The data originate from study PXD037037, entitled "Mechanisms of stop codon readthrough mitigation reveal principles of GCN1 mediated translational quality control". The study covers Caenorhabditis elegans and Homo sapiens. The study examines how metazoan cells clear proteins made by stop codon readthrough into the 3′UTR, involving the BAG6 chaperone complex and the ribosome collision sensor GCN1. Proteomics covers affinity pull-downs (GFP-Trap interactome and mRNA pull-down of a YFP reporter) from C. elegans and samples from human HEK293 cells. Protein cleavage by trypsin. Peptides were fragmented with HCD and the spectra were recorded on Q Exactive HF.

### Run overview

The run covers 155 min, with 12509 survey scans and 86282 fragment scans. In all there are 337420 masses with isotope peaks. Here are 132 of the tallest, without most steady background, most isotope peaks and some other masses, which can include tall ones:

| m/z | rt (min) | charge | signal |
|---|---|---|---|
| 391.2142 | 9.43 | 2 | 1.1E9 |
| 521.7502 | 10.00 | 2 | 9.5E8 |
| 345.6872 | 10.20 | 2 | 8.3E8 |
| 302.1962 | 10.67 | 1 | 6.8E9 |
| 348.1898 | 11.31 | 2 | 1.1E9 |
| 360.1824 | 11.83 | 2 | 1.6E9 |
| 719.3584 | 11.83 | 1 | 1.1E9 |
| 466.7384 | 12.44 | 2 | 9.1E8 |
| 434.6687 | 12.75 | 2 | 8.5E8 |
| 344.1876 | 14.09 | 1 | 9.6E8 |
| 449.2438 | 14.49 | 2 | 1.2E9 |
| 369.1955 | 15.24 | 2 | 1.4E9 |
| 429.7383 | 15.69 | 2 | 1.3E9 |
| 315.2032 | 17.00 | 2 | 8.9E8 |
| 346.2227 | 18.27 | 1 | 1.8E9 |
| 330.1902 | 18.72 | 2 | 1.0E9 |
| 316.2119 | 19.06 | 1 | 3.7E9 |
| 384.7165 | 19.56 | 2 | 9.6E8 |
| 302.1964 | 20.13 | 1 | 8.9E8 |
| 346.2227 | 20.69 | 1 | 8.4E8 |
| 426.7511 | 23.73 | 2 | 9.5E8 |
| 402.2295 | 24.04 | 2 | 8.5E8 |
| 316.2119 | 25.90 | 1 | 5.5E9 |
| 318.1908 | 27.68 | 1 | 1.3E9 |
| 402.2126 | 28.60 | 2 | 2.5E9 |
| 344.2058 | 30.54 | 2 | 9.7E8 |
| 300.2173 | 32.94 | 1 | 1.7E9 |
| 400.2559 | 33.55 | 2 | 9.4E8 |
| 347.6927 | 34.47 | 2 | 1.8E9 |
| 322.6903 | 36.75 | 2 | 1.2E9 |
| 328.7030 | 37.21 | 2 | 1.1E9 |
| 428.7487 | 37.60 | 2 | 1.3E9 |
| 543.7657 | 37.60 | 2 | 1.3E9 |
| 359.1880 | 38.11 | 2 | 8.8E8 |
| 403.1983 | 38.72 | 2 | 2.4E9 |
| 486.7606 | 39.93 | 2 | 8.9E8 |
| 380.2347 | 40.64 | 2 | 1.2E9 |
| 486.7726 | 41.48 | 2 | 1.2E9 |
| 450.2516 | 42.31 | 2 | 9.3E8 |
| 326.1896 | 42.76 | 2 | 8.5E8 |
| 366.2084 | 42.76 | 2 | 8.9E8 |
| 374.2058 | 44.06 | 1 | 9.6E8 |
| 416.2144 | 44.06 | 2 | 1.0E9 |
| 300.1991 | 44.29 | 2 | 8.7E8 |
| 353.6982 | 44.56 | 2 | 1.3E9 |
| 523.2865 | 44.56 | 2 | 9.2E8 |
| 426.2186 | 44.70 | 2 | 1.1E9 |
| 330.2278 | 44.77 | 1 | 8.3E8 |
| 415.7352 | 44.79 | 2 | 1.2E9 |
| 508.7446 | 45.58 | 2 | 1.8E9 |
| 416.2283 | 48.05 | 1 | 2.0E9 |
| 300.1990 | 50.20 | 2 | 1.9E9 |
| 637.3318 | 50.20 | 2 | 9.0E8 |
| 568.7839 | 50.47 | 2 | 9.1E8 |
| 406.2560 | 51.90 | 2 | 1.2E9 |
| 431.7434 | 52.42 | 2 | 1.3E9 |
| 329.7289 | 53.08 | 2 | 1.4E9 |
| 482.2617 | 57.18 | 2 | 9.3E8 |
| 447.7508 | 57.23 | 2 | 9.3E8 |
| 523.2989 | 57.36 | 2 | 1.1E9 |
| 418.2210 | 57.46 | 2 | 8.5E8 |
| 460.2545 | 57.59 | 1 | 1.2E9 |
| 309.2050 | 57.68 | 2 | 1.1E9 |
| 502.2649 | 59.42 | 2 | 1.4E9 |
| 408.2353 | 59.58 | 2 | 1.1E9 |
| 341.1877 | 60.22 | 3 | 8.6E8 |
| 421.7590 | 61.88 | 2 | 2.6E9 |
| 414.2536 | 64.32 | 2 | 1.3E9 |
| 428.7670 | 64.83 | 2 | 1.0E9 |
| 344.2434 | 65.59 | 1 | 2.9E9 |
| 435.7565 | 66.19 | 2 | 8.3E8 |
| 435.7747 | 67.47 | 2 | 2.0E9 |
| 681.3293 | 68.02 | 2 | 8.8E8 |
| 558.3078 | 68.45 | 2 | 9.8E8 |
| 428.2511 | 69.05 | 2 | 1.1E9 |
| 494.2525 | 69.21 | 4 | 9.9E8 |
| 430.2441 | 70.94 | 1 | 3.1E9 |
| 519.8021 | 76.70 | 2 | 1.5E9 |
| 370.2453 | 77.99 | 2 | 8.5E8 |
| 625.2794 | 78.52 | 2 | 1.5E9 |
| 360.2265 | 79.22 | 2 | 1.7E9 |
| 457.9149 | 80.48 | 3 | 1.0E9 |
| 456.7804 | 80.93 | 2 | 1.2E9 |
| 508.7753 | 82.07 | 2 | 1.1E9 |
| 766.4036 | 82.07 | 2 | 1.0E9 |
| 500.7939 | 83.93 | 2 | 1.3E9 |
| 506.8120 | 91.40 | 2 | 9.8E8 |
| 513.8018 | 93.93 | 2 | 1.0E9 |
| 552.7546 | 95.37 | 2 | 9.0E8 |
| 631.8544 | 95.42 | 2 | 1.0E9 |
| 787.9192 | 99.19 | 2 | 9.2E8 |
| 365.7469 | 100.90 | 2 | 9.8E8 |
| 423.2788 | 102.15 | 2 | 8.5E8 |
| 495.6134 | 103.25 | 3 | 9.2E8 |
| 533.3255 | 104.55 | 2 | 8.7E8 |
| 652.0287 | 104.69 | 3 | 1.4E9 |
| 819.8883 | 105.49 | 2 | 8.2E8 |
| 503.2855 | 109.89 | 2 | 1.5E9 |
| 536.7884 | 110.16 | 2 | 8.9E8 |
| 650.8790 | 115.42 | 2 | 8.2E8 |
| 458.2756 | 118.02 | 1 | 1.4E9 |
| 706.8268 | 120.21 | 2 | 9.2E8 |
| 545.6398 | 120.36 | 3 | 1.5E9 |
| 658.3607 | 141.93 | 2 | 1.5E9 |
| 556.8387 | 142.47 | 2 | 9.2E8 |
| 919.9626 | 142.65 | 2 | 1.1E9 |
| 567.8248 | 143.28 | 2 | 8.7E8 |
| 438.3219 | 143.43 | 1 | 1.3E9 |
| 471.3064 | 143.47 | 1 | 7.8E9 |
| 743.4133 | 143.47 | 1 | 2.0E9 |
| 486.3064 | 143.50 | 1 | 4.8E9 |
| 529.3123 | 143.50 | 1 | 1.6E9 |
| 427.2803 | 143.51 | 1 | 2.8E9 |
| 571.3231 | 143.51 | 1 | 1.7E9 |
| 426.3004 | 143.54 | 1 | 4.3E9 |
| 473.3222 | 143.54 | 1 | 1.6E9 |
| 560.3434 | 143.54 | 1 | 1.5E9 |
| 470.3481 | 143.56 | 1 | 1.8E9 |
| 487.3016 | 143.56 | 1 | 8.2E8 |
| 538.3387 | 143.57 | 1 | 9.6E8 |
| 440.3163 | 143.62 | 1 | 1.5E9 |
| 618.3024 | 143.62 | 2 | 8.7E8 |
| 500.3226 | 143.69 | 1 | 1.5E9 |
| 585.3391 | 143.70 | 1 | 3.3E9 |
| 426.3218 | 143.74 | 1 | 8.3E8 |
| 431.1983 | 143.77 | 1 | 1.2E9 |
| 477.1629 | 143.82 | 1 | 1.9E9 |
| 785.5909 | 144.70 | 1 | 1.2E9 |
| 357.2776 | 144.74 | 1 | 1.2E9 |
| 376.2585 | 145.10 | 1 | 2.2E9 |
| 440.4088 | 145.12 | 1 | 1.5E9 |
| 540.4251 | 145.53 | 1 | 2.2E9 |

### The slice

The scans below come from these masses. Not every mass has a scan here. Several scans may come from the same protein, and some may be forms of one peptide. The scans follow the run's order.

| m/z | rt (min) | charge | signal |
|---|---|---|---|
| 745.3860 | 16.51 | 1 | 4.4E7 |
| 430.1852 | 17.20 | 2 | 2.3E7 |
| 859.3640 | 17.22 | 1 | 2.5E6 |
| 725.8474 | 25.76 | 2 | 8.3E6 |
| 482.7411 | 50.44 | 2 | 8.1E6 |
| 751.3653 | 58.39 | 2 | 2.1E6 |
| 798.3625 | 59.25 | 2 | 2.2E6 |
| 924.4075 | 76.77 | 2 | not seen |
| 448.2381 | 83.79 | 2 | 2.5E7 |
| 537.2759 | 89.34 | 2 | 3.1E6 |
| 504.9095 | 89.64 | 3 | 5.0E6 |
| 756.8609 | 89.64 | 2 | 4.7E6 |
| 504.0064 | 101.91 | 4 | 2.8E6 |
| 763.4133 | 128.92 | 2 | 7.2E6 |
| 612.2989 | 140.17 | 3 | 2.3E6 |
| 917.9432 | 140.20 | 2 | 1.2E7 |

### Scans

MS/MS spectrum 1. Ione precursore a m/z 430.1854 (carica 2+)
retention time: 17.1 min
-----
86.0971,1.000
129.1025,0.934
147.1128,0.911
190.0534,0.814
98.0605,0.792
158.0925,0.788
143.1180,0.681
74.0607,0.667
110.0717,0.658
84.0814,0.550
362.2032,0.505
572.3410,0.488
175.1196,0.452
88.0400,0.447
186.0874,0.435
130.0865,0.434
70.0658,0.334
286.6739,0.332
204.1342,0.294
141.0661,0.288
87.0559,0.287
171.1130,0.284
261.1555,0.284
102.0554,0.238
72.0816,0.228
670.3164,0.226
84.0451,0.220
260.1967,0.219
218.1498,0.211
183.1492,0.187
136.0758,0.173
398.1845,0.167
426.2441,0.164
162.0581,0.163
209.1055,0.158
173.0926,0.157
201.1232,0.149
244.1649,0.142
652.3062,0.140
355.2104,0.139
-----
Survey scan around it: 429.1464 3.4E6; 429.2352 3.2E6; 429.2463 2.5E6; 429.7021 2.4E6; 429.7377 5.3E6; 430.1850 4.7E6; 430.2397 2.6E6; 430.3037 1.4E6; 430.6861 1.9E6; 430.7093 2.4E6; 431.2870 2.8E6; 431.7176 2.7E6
Possible sequences:
* [Acetyl]-M[Oxidation]EDAHAK: very high, 99%
Protein: Calcium-transporting ATPase (sca-1, G5EEK8)
Fragment ions: 129.1025 y1-H2O | 147.1128 y1 | 190.0534 b1 | 110.0717 immonium H | 84.0814 immonium K-NH3 | 88.0400 immonium D | 130.0865 y1-NH3 | 102.0554 immonium E | 670.3164 y6 | 84.0451 immonium E-H2O | 218.1498 y2 | 398.1845 precursor-CH4SO^2+ | 426.2441 y4 | 162.0581 a1 | 201.1232 y2-NH3 | 652.3062 y6-H2O | 355.2104 y3

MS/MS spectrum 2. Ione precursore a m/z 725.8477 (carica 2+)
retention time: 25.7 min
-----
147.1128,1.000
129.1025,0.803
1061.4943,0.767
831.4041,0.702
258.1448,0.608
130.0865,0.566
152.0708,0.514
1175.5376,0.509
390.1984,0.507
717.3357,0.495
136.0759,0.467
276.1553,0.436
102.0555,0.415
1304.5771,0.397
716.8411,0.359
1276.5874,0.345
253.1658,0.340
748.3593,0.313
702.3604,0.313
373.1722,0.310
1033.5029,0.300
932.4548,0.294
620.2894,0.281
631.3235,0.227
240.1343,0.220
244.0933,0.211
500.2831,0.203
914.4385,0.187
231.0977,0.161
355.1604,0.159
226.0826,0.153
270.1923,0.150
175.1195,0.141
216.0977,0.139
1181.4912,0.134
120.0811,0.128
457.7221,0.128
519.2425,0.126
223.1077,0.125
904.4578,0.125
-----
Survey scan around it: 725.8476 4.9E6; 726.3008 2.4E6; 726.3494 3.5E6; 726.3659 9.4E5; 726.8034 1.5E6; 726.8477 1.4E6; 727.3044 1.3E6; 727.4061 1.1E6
Possible sequences:
* IRTEMAETENEK: very high, 99%
Protein: Calcium-transporting ATPase (sca-1, G5EEK8)
Fragment ions: 147.1128 y1 | 129.1025 y1-H2O | 1061.4943 b9 | 831.4041 b7 | 258.1448 y2-H2O | 130.0865 y1-NH3 | 1175.5376 b10 | 390.1984 y3 | 717.3357 precursor-NH3^2+ | 276.1553 y2 | 102.0555 immonium E | 1304.5771 b11 | 716.8411 precursor-H2O^2+ | 1276.5874 a11 | 253.1658 b2-NH3 | 702.3604 b6 | 373.1722 y3-NH3 | 1033.5029 a9 | 932.4548 b8 | 620.2894 y5 | 631.3235 b5 | 244.0933 int(EN) | 500.2831 b4 | 914.4385 b8-H2O | 231.0977 int(TE) | 226.0826 int(EN-H2O) | 270.1923 b2 | 216.0977 int(EN-CO) | 1181.4912 y10 | 457.7221 b8-H2O^2+ | 519.2425 y4 | 904.4578 a8

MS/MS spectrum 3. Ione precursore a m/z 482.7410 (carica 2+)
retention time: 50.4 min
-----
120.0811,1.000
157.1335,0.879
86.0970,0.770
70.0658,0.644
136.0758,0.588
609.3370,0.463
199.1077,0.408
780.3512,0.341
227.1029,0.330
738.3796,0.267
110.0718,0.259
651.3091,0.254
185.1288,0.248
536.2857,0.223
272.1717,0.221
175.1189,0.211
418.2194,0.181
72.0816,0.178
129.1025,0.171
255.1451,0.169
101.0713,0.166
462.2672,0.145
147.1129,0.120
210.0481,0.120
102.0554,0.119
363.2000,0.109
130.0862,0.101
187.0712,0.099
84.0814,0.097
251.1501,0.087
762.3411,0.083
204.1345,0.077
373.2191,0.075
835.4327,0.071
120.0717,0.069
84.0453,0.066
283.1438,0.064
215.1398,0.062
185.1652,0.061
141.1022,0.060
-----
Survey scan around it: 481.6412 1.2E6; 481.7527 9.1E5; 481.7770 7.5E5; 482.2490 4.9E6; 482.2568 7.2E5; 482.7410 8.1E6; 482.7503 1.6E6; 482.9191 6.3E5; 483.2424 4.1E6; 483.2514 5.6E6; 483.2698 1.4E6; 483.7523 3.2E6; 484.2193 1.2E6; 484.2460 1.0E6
Possible sequences:
* ALEDYTPR: very high, 99%
Protein: Cysteine--tRNA ligase, cytoplasmic (cars-1, O76618)
Fragment ions: 157.1335 a2 | 86.0970 immonium L/I | 70.0658 immonium P | 136.0758 immonium Y | 199.1077 int(TP) | 780.3512 y6 | 651.3091 y5 | 185.1288 b2 | 536.2857 y4 | 272.1717 y2 | 175.1189 y1 | 255.1451 y2-NH3 | 102.0554 immonium E | 762.3411 y6-H2O | 373.2191 y3 | 84.0453 immonium E-H2O

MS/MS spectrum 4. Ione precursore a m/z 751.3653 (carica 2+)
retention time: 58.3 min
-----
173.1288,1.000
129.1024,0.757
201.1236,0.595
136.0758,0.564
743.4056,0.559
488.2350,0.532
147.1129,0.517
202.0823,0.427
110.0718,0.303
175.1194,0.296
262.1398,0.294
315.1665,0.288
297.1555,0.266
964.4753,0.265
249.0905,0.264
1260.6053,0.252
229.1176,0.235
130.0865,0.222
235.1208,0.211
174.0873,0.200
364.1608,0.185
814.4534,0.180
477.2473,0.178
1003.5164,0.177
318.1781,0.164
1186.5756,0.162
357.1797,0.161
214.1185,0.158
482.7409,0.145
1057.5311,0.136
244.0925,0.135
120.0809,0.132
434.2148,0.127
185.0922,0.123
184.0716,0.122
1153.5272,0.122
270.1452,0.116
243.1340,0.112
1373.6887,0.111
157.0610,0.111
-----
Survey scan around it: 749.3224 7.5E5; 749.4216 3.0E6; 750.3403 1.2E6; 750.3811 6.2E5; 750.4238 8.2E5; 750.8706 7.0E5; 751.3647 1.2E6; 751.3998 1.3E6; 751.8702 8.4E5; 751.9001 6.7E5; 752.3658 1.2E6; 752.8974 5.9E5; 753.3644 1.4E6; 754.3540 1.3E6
Possible sequences:
* SISSYPHEIPEDK: very high, 99%
Protein: Abnormal embryogenesis protein 30 (emb-30, P34441)
Fragment ions: 173.1288 a2 | 129.1024 y1-H2O | 201.1236 b2 | 136.0758 immonium Y | 488.2350 y4 | 147.1129 y1 | 110.0718 immonium H | 262.1398 y2 | 964.4753 y8 | 130.0865 y1-NH3 | 235.1208 int(PH) | 364.1608 int(PHE) | 477.2473 int(PHEI) | 357.1797 b4-H2O | 482.7409 y8^2+ | 434.2148 y7^2+ | 270.1452 b3-H2O | 243.1340 int(EI)

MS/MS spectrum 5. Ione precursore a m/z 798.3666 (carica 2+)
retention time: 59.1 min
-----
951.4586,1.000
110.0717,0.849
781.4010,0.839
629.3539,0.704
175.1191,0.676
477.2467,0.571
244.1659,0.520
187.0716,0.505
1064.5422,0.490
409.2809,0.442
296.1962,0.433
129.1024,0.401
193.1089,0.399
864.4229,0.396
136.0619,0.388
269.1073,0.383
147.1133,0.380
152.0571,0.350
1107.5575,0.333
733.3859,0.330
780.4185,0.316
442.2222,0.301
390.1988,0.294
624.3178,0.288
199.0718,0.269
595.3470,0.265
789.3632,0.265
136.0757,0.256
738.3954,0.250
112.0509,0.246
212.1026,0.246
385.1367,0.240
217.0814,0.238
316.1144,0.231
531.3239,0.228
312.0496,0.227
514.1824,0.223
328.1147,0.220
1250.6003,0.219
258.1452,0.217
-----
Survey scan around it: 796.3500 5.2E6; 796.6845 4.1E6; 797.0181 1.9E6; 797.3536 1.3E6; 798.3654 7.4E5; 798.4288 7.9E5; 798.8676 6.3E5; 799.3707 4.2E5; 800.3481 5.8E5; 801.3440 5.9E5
Possible sequences:
* ESEGELSMSDDRLK: very high, 99%
Protein: Cysteine--tRNA ligase, cytoplasmic (cars-1, O76618)
Fragment ions: 951.4586 y8 | 1064.5422 y9 | 129.1024 y1-H2O | 864.4229 y7 | 147.1133 y1 | 733.3859 y6 | 199.0718 b2-H2O | 789.3632 precursor-H2O^2+ | 385.1367 b4-H2O | 217.0814 b2 | 316.1144 int(EGE) | 531.3239 y4 | 514.1824 b5-H2O | 328.1147 b3-H2O | 1250.6003 y11

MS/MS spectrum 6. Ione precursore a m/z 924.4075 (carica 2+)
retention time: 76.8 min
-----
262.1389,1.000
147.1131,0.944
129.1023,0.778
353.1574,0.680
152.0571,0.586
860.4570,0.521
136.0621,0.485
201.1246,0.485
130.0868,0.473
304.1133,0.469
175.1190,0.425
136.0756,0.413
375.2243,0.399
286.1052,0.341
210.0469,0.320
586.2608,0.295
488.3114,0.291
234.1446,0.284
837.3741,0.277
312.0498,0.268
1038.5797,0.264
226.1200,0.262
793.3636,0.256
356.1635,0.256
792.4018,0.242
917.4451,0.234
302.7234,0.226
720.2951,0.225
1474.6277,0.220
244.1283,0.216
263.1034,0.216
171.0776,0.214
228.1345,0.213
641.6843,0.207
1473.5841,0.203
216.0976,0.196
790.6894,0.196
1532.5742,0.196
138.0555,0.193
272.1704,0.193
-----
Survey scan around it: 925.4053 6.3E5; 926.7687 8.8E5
Possible sequences: no reliable match

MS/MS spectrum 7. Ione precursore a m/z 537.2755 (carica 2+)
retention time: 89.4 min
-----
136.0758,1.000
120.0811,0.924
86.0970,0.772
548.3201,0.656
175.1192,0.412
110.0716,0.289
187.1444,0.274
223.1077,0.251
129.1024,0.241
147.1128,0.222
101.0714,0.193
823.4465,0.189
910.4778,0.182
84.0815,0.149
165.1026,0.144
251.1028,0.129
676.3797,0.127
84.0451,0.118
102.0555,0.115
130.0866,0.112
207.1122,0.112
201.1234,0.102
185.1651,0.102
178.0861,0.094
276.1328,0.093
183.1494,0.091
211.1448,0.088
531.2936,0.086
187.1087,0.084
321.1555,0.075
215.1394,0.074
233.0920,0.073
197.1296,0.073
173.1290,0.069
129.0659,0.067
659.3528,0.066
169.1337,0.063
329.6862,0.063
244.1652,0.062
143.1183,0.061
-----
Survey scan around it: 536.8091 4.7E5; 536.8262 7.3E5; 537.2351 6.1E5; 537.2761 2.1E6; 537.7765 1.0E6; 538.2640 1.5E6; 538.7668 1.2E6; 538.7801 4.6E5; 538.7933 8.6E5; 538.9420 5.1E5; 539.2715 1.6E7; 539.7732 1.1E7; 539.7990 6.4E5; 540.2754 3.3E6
Possible sequences:
* YSFQPIYR: very high, 99%
Protein: RING-type E3 ubiquitin transferase (marc-6, Q400N4)
Fragment ions: 136.0758 immonium Y | 120.0811 immonium F | 86.0970 immonium L/I | 548.3201 y4 | 175.1192 y1 | 223.1077 a2 | 101.0714 immonium Q | 823.4465 y6 | 910.4778 y7 | 251.1028 b2 | 676.3797 y5 | 84.0451 immonium Q-NH3 | 276.1328 int(FQ) | 183.1494 int(PI-CO) | 211.1448 int(PI) | 531.2936 y4-NH3 | 321.1555 y2-NH3 | 233.0920 b2-H2O | 659.3528 y5-NH3

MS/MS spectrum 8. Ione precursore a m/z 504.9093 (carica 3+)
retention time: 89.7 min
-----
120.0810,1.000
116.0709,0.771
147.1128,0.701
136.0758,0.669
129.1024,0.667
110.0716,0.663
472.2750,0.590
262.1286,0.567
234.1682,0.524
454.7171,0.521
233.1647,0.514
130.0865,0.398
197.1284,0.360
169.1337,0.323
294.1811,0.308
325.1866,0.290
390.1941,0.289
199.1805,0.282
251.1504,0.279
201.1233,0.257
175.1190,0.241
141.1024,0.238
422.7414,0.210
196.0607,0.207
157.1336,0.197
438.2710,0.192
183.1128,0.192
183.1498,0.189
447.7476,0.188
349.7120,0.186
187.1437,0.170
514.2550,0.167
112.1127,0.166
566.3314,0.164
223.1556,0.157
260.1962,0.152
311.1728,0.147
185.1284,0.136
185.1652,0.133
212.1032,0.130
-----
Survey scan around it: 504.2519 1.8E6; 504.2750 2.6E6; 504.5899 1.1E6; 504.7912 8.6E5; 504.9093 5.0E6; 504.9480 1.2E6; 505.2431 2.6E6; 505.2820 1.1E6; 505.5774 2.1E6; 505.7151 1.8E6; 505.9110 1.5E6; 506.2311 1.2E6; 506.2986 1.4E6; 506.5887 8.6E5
Possible sequences:
* HLIYHDEFEVNP: high, 90%
Protein: DUF4440 domain-containing protein (CELE_Y105C5B.5, Q9U315)
Fragment ions: 120.0810 immonium F | 116.0709 y1 | 136.0758 immonium Y | 110.0716 immonium H | 454.7171 b7^2+ | 390.1941 b6^2+ | 251.1504 b2 | 223.1556 a2 | 311.1728 y3-H2O | 212.1032 y2-H2O

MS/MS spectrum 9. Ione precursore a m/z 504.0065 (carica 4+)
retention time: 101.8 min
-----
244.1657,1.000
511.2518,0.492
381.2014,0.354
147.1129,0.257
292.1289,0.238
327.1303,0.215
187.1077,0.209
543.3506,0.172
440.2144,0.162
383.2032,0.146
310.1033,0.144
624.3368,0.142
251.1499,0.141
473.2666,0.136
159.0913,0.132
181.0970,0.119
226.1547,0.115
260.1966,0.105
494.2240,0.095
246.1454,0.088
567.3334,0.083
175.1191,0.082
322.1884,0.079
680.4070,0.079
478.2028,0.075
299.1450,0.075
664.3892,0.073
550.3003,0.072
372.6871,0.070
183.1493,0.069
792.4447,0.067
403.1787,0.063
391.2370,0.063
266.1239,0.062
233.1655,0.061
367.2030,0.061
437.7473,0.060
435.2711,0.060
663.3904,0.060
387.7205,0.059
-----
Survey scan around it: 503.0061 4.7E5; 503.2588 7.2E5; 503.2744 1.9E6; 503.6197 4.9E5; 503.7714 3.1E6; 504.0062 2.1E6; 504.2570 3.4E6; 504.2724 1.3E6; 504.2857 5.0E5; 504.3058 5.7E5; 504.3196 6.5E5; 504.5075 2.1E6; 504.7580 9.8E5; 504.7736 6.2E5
Possible sequences:
* YQWFSDQIAGHHPSVIK: very high, 99%
Protein: Kinase (ipmk-1, O62519)
Fragment ions: 147.1129 y1 | 292.1289 b2 | 543.3506 y5 | 473.2666 y9^2+ | 159.0913 immonium W | 260.1966 y2 | 680.4070 y6 | 478.2028 b3 | 266.1239 int(AGH) | 437.7473 y8^2+

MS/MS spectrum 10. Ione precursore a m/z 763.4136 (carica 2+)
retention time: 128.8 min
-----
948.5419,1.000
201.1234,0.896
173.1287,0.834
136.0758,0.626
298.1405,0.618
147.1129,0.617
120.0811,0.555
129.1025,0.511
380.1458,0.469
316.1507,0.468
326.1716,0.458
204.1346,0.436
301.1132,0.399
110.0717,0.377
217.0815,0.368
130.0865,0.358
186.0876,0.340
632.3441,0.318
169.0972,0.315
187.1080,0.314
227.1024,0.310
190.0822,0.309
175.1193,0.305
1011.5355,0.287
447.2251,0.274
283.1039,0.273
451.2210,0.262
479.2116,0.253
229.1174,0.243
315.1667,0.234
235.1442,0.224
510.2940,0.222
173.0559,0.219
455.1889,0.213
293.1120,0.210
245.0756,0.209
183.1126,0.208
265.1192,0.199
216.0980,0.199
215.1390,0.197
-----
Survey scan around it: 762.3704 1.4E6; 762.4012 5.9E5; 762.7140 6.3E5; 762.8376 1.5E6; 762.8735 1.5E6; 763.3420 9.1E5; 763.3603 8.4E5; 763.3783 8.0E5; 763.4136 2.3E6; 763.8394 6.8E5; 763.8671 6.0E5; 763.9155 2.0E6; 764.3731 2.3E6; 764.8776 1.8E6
Possible sequences:
* VSEYVPEVITYVK: very high, 99%
Protein: Cysteine--tRNA ligase, cytoplasmic (cars-1, O76618)
Fragment ions: 948.5419 y8 | 136.0758 immonium Y | 298.1405 b3-H2O | 147.1129 y1 | 129.1025 y1-H2O | 380.1458 int(SEY) | 316.1507 b3 | 326.1716 int(VPE) | 130.0865 y1-NH3 | 169.0972 b2-H2O | 187.1080 b2 | 451.2210 a4 | 479.2116 b4 | 510.2940 y4

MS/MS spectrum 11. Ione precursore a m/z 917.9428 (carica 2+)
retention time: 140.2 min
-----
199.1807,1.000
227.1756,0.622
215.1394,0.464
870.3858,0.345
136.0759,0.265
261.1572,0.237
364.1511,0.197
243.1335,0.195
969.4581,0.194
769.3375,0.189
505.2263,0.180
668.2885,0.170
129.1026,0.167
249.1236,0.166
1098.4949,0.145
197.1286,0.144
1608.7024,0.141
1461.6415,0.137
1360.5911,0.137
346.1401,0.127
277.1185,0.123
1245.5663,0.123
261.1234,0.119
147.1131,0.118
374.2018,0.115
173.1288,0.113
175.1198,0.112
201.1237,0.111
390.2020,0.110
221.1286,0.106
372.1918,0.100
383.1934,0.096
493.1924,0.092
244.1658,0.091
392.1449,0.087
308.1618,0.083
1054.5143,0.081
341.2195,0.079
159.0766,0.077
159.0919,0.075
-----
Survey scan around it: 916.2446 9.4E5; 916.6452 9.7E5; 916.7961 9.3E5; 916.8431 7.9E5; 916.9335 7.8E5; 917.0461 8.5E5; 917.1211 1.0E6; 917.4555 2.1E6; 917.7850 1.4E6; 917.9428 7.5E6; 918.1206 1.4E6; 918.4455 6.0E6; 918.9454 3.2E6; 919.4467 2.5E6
Possible sequences:
* IIFTDFEVTTYDENK: very high, 99%
Protein: DAF-16/FOXO Controlled, germline Tumor affecting (dct-18, O62277)
Fragment ions: 199.1807 a2 | 227.1756 b2 | 870.3858 y7 | 136.0759 immonium Y | 261.1572 y2 | 364.1511 int(FTD) | 969.4581 y8 | 769.3375 y6 | 505.2263 y4 | 668.2885 y5 | 129.1026 y1-H2O | 249.1236 int(FT) | 1098.4949 y9 | 1608.7024 y13 | 1461.6415 y12 | 1360.5911 y11 | 346.1401 int(FTD-H2O) | 277.1185 int(FE) | 1245.5663 y10 | 147.1131 y1 | 173.1288 int(VT-CO) | 201.1237 int(VT) | 390.2020 y3 | 221.1286 int(FT-CO) | 372.1918 y3-H2O | 493.1924 int(TDFE) | 392.1449 int(DFE)

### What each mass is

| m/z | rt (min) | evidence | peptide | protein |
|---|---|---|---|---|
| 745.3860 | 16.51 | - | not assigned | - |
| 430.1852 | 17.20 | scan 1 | [Acetyl]-M[Oxidation]EDAHAK | sca-1 |
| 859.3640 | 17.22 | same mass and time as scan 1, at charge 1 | [Acetyl]-M[Oxidation]EDAHAK | sca-1 |
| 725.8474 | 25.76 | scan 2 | IRTEMAETENEK | sca-1 |
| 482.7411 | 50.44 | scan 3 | ALEDYTPR | cars-1 |
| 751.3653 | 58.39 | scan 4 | SISSYPHEIPEDK | emb-30 |
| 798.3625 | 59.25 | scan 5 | ESEGELSMSDDRLK | cars-1 |
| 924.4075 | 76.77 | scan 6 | not assigned | - |
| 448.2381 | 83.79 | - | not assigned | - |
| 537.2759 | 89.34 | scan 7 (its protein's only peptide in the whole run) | YSFQPIYR | marc-6 (rests on one peptide) |
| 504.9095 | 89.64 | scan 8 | HLIYHDEFEVNP | DUF4440 domain-containing protein (Q9U315) |
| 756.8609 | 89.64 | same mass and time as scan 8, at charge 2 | HLIYHDEFEVNP | DUF4440 domain-containing protein (Q9U315) |
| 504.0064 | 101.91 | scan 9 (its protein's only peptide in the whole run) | YQWFSDQIAGHHPSVIK | ipmk-1 (rests on one peptide) |
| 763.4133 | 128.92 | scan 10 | VSEYVPEVITYVK | cars-1 |
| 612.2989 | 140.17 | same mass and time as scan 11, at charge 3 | IIFTDFEVTTYDENK | dct-18 |
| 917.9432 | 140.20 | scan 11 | IIFTDFEVTTYDENK | dct-18 |

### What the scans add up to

- Scans 1 and 2: 2 peptides of Calcium-transporting ATPase (sca-1, G5EEK8). These scans cover residues 1-7 and 237-248 of its 1059 residues.
- Scans 3, 5 and 10: 3 peptides of Cysteine--tRNA ligase, cytoplasmic (cars-1, O76618). These scans cover residues 397-409, 461-474 and 582-589 of its 909 residues.